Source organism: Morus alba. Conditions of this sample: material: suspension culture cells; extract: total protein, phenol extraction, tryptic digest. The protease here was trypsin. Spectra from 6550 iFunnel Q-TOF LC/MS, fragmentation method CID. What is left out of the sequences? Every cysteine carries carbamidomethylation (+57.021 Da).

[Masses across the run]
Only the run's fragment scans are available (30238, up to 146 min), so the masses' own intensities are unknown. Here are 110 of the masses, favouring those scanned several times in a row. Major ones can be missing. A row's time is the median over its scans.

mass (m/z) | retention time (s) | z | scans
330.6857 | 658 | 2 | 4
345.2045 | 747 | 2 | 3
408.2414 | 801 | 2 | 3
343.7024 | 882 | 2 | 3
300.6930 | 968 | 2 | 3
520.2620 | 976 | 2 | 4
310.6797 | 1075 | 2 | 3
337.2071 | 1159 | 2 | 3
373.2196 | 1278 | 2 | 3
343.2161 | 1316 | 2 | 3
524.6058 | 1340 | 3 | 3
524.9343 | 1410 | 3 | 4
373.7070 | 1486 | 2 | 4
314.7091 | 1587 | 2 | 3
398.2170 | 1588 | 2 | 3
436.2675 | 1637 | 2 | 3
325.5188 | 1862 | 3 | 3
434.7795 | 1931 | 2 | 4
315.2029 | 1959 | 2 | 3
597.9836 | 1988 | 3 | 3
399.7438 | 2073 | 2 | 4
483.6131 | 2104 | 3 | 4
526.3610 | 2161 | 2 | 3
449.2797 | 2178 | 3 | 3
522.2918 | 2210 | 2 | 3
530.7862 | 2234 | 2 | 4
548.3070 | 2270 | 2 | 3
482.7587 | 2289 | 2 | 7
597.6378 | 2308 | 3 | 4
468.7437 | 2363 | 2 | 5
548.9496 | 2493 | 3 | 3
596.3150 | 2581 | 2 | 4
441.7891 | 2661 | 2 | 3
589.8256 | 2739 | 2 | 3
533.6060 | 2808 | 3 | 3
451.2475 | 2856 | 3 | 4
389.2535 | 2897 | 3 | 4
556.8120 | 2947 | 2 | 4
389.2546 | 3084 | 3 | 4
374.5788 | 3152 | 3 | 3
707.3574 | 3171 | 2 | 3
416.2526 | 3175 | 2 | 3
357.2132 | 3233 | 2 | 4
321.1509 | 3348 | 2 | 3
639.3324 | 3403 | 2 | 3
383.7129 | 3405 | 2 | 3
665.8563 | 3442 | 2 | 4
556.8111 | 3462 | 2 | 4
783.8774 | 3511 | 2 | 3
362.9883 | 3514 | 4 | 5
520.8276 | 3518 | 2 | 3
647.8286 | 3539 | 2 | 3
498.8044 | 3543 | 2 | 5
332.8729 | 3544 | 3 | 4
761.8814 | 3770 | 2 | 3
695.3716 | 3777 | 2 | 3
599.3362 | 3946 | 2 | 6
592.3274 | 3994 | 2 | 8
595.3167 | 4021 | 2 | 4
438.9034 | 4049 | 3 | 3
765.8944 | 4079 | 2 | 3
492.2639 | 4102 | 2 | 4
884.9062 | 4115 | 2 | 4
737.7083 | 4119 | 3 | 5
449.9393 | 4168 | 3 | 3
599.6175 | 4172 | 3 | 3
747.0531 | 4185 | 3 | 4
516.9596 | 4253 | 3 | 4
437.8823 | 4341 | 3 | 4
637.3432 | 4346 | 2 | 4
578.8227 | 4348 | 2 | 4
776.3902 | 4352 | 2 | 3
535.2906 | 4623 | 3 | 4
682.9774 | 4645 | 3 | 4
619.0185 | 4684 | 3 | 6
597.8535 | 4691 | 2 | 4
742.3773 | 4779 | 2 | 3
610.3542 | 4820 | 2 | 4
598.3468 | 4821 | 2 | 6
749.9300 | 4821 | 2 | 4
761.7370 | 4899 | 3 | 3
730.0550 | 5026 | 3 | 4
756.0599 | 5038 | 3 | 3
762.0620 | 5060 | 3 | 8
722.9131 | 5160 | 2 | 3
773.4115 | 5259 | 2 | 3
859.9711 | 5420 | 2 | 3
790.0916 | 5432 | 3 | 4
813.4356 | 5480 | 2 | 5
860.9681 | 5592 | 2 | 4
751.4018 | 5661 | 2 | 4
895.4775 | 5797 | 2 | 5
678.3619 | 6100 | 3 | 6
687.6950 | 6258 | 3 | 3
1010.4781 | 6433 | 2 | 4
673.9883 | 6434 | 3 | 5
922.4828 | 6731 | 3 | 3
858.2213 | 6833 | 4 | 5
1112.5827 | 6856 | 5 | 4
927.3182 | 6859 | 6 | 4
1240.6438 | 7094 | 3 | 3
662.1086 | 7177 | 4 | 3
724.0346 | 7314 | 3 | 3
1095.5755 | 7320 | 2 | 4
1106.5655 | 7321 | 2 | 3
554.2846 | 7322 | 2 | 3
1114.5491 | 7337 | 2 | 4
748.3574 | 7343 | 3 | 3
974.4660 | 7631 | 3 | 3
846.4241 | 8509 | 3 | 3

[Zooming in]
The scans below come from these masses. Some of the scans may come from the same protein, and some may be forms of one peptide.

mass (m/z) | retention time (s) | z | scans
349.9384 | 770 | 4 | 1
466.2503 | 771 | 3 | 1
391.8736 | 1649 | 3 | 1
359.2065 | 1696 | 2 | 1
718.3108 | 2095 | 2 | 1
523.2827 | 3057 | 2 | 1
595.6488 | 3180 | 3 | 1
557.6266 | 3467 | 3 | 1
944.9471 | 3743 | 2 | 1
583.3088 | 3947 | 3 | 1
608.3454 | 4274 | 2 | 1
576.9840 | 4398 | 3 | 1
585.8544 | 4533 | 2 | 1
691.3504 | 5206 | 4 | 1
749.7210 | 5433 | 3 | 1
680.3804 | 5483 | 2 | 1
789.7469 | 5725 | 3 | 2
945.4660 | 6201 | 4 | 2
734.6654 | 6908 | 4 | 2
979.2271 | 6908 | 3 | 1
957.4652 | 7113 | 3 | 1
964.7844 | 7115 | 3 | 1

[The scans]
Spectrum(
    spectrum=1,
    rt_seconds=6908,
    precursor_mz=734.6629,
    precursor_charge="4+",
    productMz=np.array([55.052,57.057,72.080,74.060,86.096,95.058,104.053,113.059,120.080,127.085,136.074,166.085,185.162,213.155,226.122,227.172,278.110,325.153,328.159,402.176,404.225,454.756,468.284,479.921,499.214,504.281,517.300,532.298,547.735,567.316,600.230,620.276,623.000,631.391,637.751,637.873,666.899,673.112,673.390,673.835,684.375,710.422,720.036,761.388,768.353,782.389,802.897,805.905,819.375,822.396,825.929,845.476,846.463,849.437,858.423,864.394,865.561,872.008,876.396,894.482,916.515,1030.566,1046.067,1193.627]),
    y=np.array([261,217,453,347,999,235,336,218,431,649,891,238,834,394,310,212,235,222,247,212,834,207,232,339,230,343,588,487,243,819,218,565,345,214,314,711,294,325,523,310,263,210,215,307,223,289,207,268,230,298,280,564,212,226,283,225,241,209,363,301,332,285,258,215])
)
Peak annotations: {"404.225": "y3", "517.300": "y4", "845.476": "y7", "916.515": "y8", "1030.566": "y9", "1193.627": "y10", "213.155": "b2", "637.873": "b11²⁺", "673.390": "b12²⁺", "872.008": "b16²⁺", "1046.067": "b19²⁺", "185.162": "a2", "72.080": "imm V", "74.060": "imm T", "86.096": "imm L/I", "136.074": "imm Y"}
Candidates, best first:
1) VLPSIIHETLK[+43.0058]AVVAQYNASQLITQR	0.30
2) none of these	0.70
From: Prohibitin (L484_010535, W9R5K3, Morus notabilis), if the peptide is right

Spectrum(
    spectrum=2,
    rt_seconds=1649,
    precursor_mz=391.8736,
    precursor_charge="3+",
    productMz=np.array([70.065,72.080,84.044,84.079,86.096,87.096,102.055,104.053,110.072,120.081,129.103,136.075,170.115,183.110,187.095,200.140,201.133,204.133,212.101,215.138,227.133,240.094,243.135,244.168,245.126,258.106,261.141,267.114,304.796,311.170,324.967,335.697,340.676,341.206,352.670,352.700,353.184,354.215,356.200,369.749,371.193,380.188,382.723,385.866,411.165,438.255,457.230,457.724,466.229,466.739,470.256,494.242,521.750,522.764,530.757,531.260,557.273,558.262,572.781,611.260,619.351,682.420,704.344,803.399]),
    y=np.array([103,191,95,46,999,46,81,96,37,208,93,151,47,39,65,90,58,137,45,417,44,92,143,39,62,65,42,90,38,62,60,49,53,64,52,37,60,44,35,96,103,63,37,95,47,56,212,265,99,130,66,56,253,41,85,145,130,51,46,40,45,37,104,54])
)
Peak annotations: {"204.133": "y2", "557.273": "y5", "704.344": "y6", "352.670": "y6²⁺", "803.399": "y7", "466.229": "y8²⁺", "530.757": "y9²⁺", "243.135": "b2", "371.193": "b3", "470.256": "b4", "129.103": "y1-H2O", "457.230": "y8-H2O²⁺", "457.724": "y8-NH3²⁺", "521.750": "y9-H2O²⁺", "353.184": "b3-H2O", "215.138": "a2", "385.866": "precursor-H2O³⁺", "258.106": "int EQ", "72.080": "imm V", "84.044": "imm E-H2O", "84.079": "imm K-NH3", "86.096": "imm L/I", "102.055": "imm E", "110.072": "imm H", "120.081": "imm F"}
Candidates, best first:
1) LEQVFSEHGK	0.90
From: 31 kDa ribonucleoprotein (L484_018949, W9RV57, Morus notabilis)

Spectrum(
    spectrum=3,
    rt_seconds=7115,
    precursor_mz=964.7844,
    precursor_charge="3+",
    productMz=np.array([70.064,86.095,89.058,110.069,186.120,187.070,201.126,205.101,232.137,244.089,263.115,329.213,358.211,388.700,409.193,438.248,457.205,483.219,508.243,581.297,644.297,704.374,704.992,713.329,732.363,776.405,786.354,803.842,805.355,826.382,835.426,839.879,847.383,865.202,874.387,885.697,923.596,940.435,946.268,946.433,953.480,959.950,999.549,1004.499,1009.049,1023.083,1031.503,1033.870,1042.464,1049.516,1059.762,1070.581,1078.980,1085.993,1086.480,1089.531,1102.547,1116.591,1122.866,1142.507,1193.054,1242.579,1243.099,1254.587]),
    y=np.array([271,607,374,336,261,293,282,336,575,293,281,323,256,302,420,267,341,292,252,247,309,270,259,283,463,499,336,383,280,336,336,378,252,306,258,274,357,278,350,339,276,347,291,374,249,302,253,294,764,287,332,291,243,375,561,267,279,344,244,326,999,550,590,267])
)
Peak annotations: {"232.137": "y2", "732.363": "y7", "847.383": "y8", "1031.503": "y10", "1102.547": "y11", "826.382": "y16²⁺", "1042.464": "y20²⁺", "1085.993": "y21²⁺", "1193.054": "y23²⁺", "1242.579": "y24²⁺", "205.101": "b2", "409.193": "b4", "704.374": "b7-H2O", "86.095": "imm L/I"}
Candidates, best first:
1) GFGFVTLSSESEVEDAIAALDGQSLDGR and a sodium ion in place of a proton (+21.982 Da), position not fixed by the fragments	0.40
2) none of these	0.60
From: 31 kDa ribonucleoprotein (L484_018949, W9RV57, Morus notabilis), if the peptide is right

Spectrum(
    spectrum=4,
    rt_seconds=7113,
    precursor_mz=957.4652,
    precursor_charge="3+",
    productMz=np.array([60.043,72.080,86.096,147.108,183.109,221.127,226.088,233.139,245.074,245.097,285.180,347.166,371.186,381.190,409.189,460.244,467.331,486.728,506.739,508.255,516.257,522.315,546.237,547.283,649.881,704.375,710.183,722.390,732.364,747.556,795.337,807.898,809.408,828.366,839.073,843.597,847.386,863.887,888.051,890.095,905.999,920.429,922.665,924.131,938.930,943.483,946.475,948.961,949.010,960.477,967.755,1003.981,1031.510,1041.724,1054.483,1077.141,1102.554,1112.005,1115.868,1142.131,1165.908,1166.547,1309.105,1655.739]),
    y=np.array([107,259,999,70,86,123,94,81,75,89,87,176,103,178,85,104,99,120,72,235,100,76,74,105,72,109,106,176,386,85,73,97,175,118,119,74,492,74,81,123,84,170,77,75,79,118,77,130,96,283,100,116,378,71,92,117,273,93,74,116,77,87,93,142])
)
Peak annotations: {"347.166": "y3", "460.244": "y4", "547.283": "y5", "732.364": "y7", "847.386": "y8", "960.477": "y9", "1031.510": "y10", "516.257": "y10²⁺", "1102.554": "y11", "409.189": "b4", "508.255": "b5", "722.390": "b7", "809.408": "b8", "1655.739": "b16", "704.375": "b7-H2O", "381.190": "a4", "245.074": "int ED", "72.080": "imm V", "86.096": "imm L/I"}
Candidates, best first:
1) GFGFVTLSSESEVEDAIAALDGQSLDGR	0.90
From: 31 kDa ribonucleoprotein (L484_018949, W9RV57, Morus notabilis)

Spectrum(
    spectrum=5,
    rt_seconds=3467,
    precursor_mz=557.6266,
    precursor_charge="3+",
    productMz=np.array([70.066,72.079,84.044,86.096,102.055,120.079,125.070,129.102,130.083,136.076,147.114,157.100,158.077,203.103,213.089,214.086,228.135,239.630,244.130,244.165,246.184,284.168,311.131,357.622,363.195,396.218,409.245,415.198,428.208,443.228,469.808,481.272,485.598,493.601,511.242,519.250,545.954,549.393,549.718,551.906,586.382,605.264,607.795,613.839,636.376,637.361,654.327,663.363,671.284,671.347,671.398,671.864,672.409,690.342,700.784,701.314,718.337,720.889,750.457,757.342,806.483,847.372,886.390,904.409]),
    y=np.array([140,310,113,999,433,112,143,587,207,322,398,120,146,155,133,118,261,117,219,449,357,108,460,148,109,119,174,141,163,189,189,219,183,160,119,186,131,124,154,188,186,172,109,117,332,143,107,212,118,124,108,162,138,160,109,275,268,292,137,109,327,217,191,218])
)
Peak annotations: {"147.114": "y1", "246.184": "y2", "409.245": "y3", "636.376": "y5", "806.483": "y7", "613.839": "y10²⁺", "671.347": "y11²⁺", "720.889": "y12²⁺", "129.102": "y1-H2O", "213.089": "b2-H2O", "718.337": "b6-H2O", "847.372": "b7-H2O", "904.409": "b8-H2O", "102.055": "a1", "203.103": "a2", "72.079": "imm V", "84.044": "imm E-H2O", "86.096": "imm L/I", "136.076": "imm Y"}
Candidates, best first:
1) ETVDKYEGLNLYVK	0.99
From: Polyadenylate-binding protein (L484_007218, W9QTQ3, Morus notabilis)

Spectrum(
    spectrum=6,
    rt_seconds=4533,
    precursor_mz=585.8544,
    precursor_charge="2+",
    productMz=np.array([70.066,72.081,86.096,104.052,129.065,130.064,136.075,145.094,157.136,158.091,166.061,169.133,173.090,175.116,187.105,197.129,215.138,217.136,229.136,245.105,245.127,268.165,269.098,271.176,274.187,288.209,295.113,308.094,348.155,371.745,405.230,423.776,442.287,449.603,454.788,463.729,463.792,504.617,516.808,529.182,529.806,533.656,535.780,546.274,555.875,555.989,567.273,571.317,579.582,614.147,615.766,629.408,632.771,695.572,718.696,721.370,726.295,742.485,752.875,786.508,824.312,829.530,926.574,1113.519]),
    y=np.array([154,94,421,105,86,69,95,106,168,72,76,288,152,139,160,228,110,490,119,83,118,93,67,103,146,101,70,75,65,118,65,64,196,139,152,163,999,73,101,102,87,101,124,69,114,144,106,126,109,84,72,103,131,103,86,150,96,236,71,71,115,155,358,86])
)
Peak annotations: {"175.116": "y1", "274.187": "y2", "629.408": "y5", "742.485": "y6", "371.745": "y6²⁺", "829.530": "y7", "926.574": "y8", "463.792": "y8²⁺", "245.127": "b2", "158.091": "y1-NH3", "454.788": "y8-H2O²⁺", "405.230": "b7-NH3²⁺", "217.136": "a2", "70.066": "imm P", "72.081": "imm V", "86.096": "imm L/I", "104.052": "imm M"}
Candidates, best first:
1) LMPSLLK[+43.0058]AVR	0.85
2) none of these	0.15
From: 3'(2'),5'-bisphosphate nucleotidase (L484_020691, W9QUB9, Morus notabilis)

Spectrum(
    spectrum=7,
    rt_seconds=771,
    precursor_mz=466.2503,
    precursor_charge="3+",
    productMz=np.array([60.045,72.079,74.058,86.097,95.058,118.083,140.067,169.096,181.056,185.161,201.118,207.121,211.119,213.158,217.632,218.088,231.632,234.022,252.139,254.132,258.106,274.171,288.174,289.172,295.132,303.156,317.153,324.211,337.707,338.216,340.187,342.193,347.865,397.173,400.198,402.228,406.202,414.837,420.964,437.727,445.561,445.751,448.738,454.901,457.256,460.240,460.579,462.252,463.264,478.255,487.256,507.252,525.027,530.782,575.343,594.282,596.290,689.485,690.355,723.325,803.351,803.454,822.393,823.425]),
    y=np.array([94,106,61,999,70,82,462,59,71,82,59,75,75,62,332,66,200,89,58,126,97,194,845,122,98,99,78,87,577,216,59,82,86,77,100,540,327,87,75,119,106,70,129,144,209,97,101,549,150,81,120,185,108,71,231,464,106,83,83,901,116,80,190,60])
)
Peak annotations: {"406.202": "y4", "507.252": "y5", "254.132": "y5²⁺", "594.282": "y6", "723.325": "y7", "822.393": "y8", "462.252": "b4", "231.632": "b4²⁺", "575.343": "b5", "288.174": "b5²⁺", "337.707": "b6²⁺", "803.454": "b7", "402.228": "b7²⁺", "445.751": "b8²⁺", "211.119": "b2-NH3", "487.256": "b9-H2O²⁺", "530.782": "b10-H2O²⁺", "460.240": "precursor-H2O³⁺", "460.579": "precursor-NH3³⁺", "213.158": "int LV", "60.045": "imm S", "72.079": "imm V", "86.097": "imm L/I"}
Candidates, best first:
1) ARPHLVESTSGSR	0.99
From: Prohibitin (L484_010535, W9R5K3, Morus notabilis)

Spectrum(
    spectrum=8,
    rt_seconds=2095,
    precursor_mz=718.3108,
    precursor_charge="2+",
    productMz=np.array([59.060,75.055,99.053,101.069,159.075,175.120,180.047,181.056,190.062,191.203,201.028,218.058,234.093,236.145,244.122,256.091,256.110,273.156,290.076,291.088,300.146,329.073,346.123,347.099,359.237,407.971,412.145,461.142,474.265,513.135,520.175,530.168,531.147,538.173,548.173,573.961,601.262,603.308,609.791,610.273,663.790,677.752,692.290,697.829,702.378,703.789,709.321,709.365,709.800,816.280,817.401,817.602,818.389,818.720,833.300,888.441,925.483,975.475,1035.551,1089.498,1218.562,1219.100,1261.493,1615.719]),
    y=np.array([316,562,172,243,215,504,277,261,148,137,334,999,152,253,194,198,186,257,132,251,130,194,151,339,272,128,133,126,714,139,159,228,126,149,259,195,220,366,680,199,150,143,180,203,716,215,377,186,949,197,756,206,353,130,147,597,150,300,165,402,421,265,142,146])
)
Peak annotations: {"175.120": "y1", "359.237": "y3", "474.265": "y4", "603.308": "y5", "702.378": "y6", "817.401": "y7", "888.441": "y8", "975.475": "y9", "1089.498": "y10", "1218.562": "y11", "609.791": "y11²⁺", "218.058": "b2", "347.099": "b3", "461.142": "b4", "548.173": "b5", "833.300": "b8", "1261.493": "b12", "601.262": "y11-NH3²⁺", "530.168": "b5-H2O", "531.147": "b5-NH3", "816.280": "b8-NH3", "190.062": "a2", "709.800": "precursor-NH3²⁺", "159.075": "int SA"}
Candidates, best first:
1) GCENSADVEDLAR	0.99
From: Cysteine proteinase inhibitor (L484_024003, W9RNY7, Morus notabilis)

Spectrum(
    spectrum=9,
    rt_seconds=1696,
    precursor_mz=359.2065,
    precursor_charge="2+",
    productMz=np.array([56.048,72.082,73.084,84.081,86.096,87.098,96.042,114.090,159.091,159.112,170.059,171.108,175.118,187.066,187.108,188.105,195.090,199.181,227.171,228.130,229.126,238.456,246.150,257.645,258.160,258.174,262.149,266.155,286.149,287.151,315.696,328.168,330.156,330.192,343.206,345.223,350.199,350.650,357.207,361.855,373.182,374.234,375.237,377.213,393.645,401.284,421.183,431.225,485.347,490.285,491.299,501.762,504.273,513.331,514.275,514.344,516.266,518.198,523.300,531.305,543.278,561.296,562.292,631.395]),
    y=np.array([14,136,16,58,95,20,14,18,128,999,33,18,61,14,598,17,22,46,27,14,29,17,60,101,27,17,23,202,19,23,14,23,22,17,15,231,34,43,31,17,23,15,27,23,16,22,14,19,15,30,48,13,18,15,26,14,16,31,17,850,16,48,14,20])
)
Peak annotations: nothing assigned
Candidates, best first: no reliable match

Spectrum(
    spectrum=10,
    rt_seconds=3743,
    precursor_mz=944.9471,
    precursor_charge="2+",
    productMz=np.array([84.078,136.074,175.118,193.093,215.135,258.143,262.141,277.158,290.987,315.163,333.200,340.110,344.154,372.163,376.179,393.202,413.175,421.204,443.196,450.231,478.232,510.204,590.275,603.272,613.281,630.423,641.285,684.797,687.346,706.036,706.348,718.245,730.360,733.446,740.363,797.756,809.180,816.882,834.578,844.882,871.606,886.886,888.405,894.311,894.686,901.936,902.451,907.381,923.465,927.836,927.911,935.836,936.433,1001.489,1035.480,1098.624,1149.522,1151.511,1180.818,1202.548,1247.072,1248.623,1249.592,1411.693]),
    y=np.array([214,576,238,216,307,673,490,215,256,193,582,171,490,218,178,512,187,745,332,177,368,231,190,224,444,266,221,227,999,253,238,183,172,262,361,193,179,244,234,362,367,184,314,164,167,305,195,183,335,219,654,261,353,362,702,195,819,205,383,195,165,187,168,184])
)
Peak annotations: {"175.118": "y1", "590.275": "y5", "687.346": "y6", "888.405": "y8", "1035.480": "y9", "1149.522": "y10", "844.882": "y15²⁺", "258.143": "b3", "421.204": "b4", "478.232": "b5", "641.285": "b6", "740.363": "b7", "1001.489": "b9", "1202.548": "b11", "450.231": "a5", "936.433": "precursor-NH3²⁺", "136.074": "imm Y"}
Candidates, best first:
1) SLGYGYVNFSNPQEASR	0.99
From: Polyadenylate-binding protein (L484_007218, W9QTQ3, Morus notabilis)

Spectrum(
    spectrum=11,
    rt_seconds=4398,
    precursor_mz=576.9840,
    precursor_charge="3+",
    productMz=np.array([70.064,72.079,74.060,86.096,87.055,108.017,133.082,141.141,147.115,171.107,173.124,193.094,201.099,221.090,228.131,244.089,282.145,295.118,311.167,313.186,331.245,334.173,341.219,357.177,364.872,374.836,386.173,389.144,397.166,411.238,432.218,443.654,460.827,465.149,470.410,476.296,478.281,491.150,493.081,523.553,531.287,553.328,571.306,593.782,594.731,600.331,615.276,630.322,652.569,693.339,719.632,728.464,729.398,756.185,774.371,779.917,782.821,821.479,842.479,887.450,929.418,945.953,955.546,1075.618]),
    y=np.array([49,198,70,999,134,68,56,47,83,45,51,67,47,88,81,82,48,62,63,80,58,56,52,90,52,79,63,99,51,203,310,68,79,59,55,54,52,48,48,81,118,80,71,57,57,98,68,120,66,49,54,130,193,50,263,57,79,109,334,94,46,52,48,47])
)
Peak annotations: {"432.218": "y4", "531.287": "y5", "774.371": "y7", "887.450": "y8", "630.322": "b5", "729.398": "b6", "842.479": "b7", "955.546": "b8", "478.281": "b8²⁺", "571.306": "precursor-NH3³⁺", "228.131": "int IN", "341.219": "int LIN", "357.177": "int INE", "72.079": "imm V", "86.096": "imm L/I", "87.055": "imm N"}
Candidates, best first:
1) KICDLVLINEVAGER	0.90
From: Putative aldo-keto reductase 1 (L484_024588, W9RQW4, Morus notabilis)

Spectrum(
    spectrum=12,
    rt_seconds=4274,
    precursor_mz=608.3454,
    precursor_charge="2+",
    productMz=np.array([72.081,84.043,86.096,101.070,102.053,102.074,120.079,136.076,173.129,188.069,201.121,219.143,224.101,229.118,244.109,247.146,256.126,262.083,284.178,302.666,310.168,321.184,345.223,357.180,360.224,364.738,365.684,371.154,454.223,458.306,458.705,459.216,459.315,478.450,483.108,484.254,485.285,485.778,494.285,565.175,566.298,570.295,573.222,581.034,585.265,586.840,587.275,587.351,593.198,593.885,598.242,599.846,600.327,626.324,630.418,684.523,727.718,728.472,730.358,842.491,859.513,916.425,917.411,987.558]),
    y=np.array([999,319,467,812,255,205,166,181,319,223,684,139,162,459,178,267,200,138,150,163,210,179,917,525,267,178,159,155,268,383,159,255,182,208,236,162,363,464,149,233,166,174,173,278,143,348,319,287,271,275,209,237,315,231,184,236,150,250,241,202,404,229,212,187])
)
Peak annotations: {"345.223": "y3", "458.306": "y4", "728.472": "y6", "364.738": "y6²⁺", "859.513": "y7", "987.558": "y8", "494.285": "y8²⁺", "229.118": "b2", "357.180": "b3", "587.275": "b5", "842.491": "y7-NH3", "485.778": "y8-NH3²⁺", "201.121": "a2", "599.846": "precursor-NH3²⁺", "72.081": "imm V", "84.043": "imm Q-NH3", "86.096": "imm L/I", "101.070": "imm Q", "102.074": "imm Q isotope"}
Candidates, best first:
1) DLQMVK[+43.0058]IGLR	0.90
From: Prohibitin (L484_010535, W9R5K3, Morus notabilis)

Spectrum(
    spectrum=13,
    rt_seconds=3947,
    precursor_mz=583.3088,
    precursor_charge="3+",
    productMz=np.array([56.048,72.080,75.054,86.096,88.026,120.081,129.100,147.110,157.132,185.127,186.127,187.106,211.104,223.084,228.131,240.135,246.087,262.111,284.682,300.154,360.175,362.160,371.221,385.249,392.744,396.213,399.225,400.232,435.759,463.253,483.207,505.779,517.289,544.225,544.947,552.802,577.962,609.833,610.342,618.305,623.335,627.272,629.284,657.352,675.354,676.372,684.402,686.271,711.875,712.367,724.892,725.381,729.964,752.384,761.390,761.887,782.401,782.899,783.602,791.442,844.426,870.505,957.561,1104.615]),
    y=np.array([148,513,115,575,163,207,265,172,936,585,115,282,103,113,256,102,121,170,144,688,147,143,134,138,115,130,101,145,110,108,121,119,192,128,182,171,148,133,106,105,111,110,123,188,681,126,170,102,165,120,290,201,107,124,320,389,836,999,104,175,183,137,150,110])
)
Peak annotations: {"385.249": "y3", "684.402": "y6", "870.505": "y8", "435.759": "y8²⁺", "675.354": "y12²⁺", "724.892": "y13²⁺", "782.401": "y14²⁺", "185.127": "b2", "300.154": "b3", "399.225": "b4", "157.132": "a2", "187.106": "int SV", "72.080": "imm V", "86.096": "imm L/I", "120.081": "imm F", "782.899": "y14²⁺ isotope"}
Candidates, best first:
1) ALDVM[+15.9949]NFASVNGKPIR	0.90
From: Polyadenylate-binding protein (L484_007218, W9QTQ3, Morus notabilis)

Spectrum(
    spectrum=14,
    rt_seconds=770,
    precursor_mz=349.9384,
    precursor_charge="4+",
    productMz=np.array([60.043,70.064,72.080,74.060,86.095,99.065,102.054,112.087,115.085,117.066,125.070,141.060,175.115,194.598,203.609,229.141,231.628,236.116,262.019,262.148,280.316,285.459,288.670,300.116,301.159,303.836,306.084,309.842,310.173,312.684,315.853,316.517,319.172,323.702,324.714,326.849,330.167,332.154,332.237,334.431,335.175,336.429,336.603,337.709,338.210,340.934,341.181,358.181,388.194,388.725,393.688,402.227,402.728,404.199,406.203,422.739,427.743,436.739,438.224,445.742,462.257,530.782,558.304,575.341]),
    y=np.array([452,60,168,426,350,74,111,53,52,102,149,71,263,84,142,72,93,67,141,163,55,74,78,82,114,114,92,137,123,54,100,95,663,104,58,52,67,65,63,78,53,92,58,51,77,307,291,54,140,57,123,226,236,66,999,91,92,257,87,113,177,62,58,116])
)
Same neutral mass as scan 7, in a different charge state and at about the same time. The peaks in common include that scan's b4, b5, b6²⁺, b7²⁺, b8²⁺ and y4.
Peak annotations: {"262.148": "y2", "319.172": "y3", "406.203": "y4", "203.609": "y4²⁺", "358.181": "y10³⁺", "462.257": "b4", "575.341": "b5", "337.709": "b6²⁺", "402.227": "b7²⁺", "445.742": "b8²⁺", "301.159": "y3-H2O", "388.194": "y4-H2O", "194.598": "y4-H2O²⁺", "558.304": "b5-NH3", "436.739": "b8-H2O²⁺", "530.782": "b10-H2O²⁺", "60.043": "imm S", "70.064": "imm P", "72.080": "imm V", "74.060": "imm T", "86.095": "imm L/I", "102.054": "imm E", "112.087": "imm R-NH3", "402.728": "b7²⁺ isotope"}
Candidates, best first:
1) ARPHLVESTSGSR	0.99
From: Prohibitin (L484_010535, W9R5K3, Morus notabilis)

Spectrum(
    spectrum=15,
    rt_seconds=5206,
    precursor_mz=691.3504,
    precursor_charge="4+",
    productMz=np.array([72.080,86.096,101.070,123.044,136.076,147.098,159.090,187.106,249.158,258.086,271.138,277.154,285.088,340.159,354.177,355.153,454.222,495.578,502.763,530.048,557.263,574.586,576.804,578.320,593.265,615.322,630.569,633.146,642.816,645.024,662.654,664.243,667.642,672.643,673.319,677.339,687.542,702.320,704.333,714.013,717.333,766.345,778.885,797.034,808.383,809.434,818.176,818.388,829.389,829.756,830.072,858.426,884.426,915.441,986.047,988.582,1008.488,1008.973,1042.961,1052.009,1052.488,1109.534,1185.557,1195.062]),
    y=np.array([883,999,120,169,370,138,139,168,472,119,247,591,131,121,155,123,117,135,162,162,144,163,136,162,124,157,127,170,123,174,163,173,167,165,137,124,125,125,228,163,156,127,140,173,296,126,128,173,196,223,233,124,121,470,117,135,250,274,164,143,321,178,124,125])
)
Peak annotations: {"557.263": "y5", "704.333": "y6", "354.177": "y9³⁺", "808.383": "y14²⁺", "915.441": "y16²⁺", "1008.488": "y17²⁺", "1052.009": "y18²⁺", "277.154": "b2", "187.106": "y2-NH3", "1185.557": "y21-NH3²⁺", "249.158": "a2", "271.138": "int VGN", "72.080": "imm V", "86.096": "imm L/I", "101.070": "imm Q", "136.076": "imm Y", "159.090": "imm W"}
Candidates, best first:
1) IYVGNLSWDVDNGRLEQVFSEHGK	0.90
From: 31 kDa ribonucleoprotein (L484_018949, W9RV57, Morus notabilis)

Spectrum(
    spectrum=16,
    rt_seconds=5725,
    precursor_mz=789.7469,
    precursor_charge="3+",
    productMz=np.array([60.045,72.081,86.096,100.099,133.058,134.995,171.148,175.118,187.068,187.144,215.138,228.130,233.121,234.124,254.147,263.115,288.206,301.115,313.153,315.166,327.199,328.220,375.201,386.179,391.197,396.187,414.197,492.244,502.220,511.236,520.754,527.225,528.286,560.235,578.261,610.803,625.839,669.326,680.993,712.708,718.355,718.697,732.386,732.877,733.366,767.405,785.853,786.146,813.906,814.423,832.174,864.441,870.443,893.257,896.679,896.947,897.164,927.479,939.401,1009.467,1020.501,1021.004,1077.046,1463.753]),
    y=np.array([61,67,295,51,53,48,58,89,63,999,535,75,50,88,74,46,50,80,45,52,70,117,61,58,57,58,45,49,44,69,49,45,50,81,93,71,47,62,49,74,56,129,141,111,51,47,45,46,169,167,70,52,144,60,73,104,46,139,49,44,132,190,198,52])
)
Peak annotations: {"669.326": "y6", "1463.753": "y13", "732.386": "y13²⁺", "813.906": "y14²⁺", "870.443": "y15²⁺", "927.479": "y16²⁺", "1020.501": "y18²⁺", "1077.046": "y19²⁺", "215.138": "b2", "328.220": "b3", "187.144": "a2", "301.115": "int GEN", "391.197": "int NLY", "414.197": "int LGEN", "72.081": "imm V", "86.096": "imm L/I", "1021.004": "y18²⁺ isotope"}
Candidates, best first:
1) TLLGENLYPLVDQLEHENAAK	0.90
From: Polyadenylate-binding protein (L484_007218, W9QTQ3, Morus notabilis)

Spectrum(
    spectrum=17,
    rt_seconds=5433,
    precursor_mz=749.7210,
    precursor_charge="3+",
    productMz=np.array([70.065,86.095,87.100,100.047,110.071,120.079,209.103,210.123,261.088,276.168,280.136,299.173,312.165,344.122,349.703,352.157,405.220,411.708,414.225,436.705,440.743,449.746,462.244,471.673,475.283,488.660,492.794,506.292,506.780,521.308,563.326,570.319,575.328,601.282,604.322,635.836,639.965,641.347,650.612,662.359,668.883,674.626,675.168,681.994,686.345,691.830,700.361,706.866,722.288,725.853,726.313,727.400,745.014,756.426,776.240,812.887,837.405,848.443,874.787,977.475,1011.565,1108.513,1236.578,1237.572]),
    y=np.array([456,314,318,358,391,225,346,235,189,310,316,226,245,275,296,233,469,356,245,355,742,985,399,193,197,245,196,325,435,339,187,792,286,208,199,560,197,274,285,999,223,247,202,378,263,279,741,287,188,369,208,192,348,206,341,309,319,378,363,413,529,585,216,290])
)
Peak annotations: {"276.168": "y2", "462.244": "y3", "575.328": "y4", "662.359": "y5", "848.443": "y6", "977.475": "y7", "1108.513": "y8", "1236.578": "y9", "209.103": "b2", "280.136": "b3", "414.225": "b8²⁺", "449.746": "b9²⁺", "1011.565": "b10", "506.292": "b10²⁺", "570.319": "b11²⁺", "635.836": "b12²⁺", "700.361": "b13²⁺", "405.220": "b8-H2O²⁺", "440.743": "b9-H2O²⁺", "261.088": "int ME", "70.065": "imm P", "86.095": "imm L/I", "110.071": "imm H", "1237.572": "y9 isotope"}
Candidates, best first:
1) AHAVHPITALQMEWSLWTR	0.99
From: Putative aldo-keto reductase 1 (L484_024588, W9RQW4, Morus notabilis)

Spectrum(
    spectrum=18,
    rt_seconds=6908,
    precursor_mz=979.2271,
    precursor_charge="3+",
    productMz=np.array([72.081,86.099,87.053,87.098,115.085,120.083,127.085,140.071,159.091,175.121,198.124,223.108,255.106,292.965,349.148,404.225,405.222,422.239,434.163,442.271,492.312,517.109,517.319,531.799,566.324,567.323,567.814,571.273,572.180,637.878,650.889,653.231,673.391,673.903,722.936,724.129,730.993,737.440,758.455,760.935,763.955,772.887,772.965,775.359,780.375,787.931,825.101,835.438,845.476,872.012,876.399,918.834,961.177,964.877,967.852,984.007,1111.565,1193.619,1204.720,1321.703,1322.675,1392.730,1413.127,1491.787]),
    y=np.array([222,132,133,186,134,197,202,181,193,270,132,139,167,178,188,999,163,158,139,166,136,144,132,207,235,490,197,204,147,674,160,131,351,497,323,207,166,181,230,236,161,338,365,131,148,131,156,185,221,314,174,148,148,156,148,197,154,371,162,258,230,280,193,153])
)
Peak annotations: {"175.121": "y1", "404.225": "y3", "517.319": "y4", "758.455": "y6", "845.476": "y7", "1193.619": "y10", "1321.703": "y11", "1392.730": "y12", "1491.787": "y13", "637.878": "b11²⁺", "673.391": "b12²⁺", "722.936": "b13²⁺", "872.012": "b16²⁺", "422.239": "b4-H2O", "763.955": "b14-NH3²⁺", "115.085": "a1", "72.081": "imm V", "86.099": "imm L/I"}
Candidates, best first:
1) [+43.0058]-VLPSIIHETLKAVVAQYNASQLITQR	0.30
2) VLPSIIHETLK[+43.0058]AVVAQYNASQLITQR	0.05
3) none of these	0.65
From: Prohibitin (L484_010535, W9R5K3, Morus notabilis), if the peptide is right

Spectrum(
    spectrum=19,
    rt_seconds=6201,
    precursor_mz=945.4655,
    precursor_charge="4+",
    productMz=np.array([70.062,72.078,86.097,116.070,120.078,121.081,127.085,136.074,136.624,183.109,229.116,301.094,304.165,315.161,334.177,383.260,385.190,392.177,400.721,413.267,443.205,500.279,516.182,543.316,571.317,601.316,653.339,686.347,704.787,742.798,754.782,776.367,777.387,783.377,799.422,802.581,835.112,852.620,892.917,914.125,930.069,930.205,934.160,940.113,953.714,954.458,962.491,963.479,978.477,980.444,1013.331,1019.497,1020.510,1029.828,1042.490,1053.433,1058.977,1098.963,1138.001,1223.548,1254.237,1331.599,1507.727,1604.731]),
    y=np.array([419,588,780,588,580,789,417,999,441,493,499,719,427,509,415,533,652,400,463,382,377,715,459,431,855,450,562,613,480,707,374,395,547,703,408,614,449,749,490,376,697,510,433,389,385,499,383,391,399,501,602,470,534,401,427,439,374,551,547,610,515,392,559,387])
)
Peak annotations: nothing assigned
Candidates, best first: no peptide assigned

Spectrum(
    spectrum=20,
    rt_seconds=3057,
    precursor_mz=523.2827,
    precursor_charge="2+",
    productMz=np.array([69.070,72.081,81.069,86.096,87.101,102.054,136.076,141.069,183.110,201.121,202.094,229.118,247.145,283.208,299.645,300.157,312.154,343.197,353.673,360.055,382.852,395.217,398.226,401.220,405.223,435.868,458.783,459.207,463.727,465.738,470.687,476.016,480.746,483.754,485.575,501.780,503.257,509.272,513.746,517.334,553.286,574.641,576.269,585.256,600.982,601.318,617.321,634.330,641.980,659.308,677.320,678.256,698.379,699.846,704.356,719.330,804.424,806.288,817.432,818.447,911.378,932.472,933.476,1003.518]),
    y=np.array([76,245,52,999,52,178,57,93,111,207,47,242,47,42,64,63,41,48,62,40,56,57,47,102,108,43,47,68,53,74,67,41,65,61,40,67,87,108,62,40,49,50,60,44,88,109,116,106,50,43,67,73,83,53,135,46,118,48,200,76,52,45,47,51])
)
Peak annotations: {"617.321": "y5", "704.356": "y6", "817.432": "y7", "932.472": "y8", "229.118": "b2", "300.157": "y5-H2O²⁺", "201.121": "a2", "459.207": "int ISEE", "86.096": "imm L/I", "102.054": "imm E", "87.101": "imm L/I isotope", "933.476": "y8 isotope"}
Candidates, best first:
1) IDISEELAR	0.99
From: UBA domain-containing protein (L484_022526, W9QUH6, Morus notabilis)

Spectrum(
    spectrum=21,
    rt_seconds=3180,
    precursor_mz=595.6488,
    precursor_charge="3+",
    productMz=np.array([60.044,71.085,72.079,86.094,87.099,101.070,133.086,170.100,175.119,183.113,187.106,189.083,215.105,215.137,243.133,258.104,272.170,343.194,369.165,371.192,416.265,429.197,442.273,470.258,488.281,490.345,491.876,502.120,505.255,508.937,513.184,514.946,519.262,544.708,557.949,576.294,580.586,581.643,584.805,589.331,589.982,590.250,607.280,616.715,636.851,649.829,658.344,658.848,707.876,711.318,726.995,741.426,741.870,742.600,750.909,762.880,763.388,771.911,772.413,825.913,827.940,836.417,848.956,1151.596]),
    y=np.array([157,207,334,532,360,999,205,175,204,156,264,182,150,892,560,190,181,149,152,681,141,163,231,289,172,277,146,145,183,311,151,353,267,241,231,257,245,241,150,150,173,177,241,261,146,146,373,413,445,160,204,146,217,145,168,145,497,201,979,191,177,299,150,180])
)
Relative to scan 2, this peptide measures about 611.33 Da heavier. Shared peaks include that scan's b2, b3 and b4. Moved by the same mass, divided by the ion's charge: scan 2's y6²⁺ to 658.344 (y11²⁺ here), y9²⁺ to 836.417 (y14²⁺ here).
Peak annotations: {"175.119": "y1", "488.281": "y4", "584.805": "y10²⁺", "658.344": "y11²⁺", "707.876": "y12²⁺", "771.911": "y13²⁺", "836.417": "y14²⁺", "557.949": "y14³⁺", "243.133": "b2", "371.192": "b3", "470.258": "b4", "741.426": "y6-NH3", "1151.596": "y10-NH3", "576.294": "y10-NH3²⁺", "649.829": "y11-NH3²⁺", "763.388": "y13-NH3²⁺", "215.137": "a2", "343.194": "a3", "60.044": "imm S", "72.079": "imm V", "86.094": "imm L/I", "101.070": "imm Q", "658.848": "y11²⁺ isotope"}
Candidates, best first:
1) LEQVFSEHGK[+43.0058]VLEAR	0.70
2) none of these	0.30
From: 31 kDa ribonucleoprotein (L484_018949, W9RV57, Morus notabilis), if the peptide is right

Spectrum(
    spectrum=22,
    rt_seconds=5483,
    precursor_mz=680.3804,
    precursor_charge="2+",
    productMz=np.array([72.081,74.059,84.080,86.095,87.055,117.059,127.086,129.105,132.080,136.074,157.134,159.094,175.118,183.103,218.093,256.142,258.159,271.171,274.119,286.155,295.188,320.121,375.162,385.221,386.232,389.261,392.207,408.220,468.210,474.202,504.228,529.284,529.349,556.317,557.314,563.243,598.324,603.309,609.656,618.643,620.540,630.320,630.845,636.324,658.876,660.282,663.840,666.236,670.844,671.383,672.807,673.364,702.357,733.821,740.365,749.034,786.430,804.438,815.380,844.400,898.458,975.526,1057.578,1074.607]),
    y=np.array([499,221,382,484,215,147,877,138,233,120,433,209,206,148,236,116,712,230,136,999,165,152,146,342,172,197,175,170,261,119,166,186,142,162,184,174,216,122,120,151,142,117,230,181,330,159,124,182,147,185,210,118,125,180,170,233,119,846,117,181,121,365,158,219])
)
Peak annotations: {"408.220": "y3", "804.438": "y6", "975.526": "y7", "1074.607": "y8", "630.845": "y9²⁺", "286.155": "b2", "385.221": "b3", "556.317": "b4", "1057.578": "y8-NH3", "529.284": "y8-NH3²⁺", "598.324": "b9-H2O²⁺", "258.159": "a2", "671.383": "precursor-H2O²⁺", "72.081": "imm V", "84.080": "imm K-NH3", "86.095": "imm L/I", "87.055": "imm N", "159.094": "imm W"}
Candidates, best first:
1) VWVK[+43.0058]PWLNFK	0.90
From: Cysteine proteinase inhibitor (L484_024003, W9RNY7, Morus notabilis)

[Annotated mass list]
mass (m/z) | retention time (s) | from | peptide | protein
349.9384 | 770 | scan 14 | ARPHLVESTSGSR | Prohibitin (W9R5K3)
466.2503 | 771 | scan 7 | ARPHLVESTSGSR | Prohibitin (W9R5K3)
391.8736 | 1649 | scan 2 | LEQVFSEHGK | 31 kDa ribonucleoprotein (W9RV57)
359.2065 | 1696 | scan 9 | not assigned | -
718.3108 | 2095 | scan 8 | GCENSADVEDLAR | Cysteine proteinase inhibitor (W9RNY7)
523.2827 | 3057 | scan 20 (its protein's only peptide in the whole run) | IDISEELAR | UBA domain-containing protein (W9QUH6) (rests on one peptide)
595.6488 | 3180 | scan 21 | LEQVFSEHGK[+43.0058]VLEAR (uncertain) | 31 kDa ribonucleoprotein (W9RV57), if the peptide is right
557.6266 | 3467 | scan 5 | ETVDKYEGLNLYVK | Polyadenylate-binding protein (W9QTQ3)
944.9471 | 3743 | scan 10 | SLGYGYVNFSNPQEASR | Polyadenylate-binding protein (W9QTQ3)
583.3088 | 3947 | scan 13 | ALDVM[+15.9949]NFASVNGKPIR | Polyadenylate-binding protein (W9QTQ3)
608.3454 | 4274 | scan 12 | DLQMVK[+43.0058]IGLR | Prohibitin (W9R5K3)
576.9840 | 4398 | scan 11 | KICDLVLINEVAGER | Putative aldo-keto reductase 1 (W9RQW4)
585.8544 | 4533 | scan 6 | LMPSLLK[+43.0058]AVR | 3'(2'),5'-bisphosphate nucleotidase (W9QUB9)
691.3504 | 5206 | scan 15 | IYVGNLSWDVDNGRLEQVFSEHGK | 31 kDa ribonucleoprotein (W9RV57)
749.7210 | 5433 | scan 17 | AHAVHPITALQMEWSLWTR | Putative aldo-keto reductase 1 (W9RQW4)
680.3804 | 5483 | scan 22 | VWVK[+43.0058]PWLNFK | Cysteine proteinase inhibitor (W9RNY7)
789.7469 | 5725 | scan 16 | TLLGENLYPLVDQLEHENAAK | Polyadenylate-binding protein (W9QTQ3)
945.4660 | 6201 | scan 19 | not assigned | -
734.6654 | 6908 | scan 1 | VLPSIIHETLK[+43.0058]AVVAQYNASQLITQR (only a guess) | Prohibitin (W9R5K3), if the peptide is right
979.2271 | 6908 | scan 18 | [+43.0058]-VLPSIIHETLKAVVAQYNASQLITQR (only a guess) | Prohibitin (W9R5K3), if the peptide is right
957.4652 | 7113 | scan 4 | GFGFVTLSSESEVEDAIAALDGQSLDGR | 31 kDa ribonucleoprotein (W9RV57)
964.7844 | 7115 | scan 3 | GFGFVTLSSESEVEDAIAALDGQSLDGR + a sodium ion in place of a proton (+21.982 Da) (site open) (only a guess) | 31 kDa ribonucleoprotein (W9RV57), if the peptide is right

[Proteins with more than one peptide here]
- Scans 2, 4 and 15: 3 peptides of 31 kDa ribonucleoprotein (L484_018949, W9RV57, Morus notabilis). These scans cover residues 237-260 and 277-304 of its 319 residues. Scans 3 and 21 may belong here too.
- Scans 5, 10, 13 and 16: 4 peptides of Polyadenylate-binding protein (L484_007218, W9QTQ3, Morus notabilis). These scans cover residues 69-101, 303-316 and 565-585 of its 647 residues.
- Scans 7, 12 and 14: 2 peptides of Prohibitin (L484_010535, W9R5K3, Morus notabilis). These scans cover residues 81-103 of its 288 residues. Scans 1 and 18 may belong here too.
- Scans 8 and 22: 2 peptides of Cysteine proteinase inhibitor (L484_024003, W9RNY7, Morus notabilis). These scans cover residues 47-59 and 110-119 of its 239 residues.
- Scans 11 and 17: 2 peptides of Putative aldo-keto reductase 1 (L484_024588, W9RQW4, Morus notabilis). These scans cover residues 172-190 and 310-324 of its 694 residues.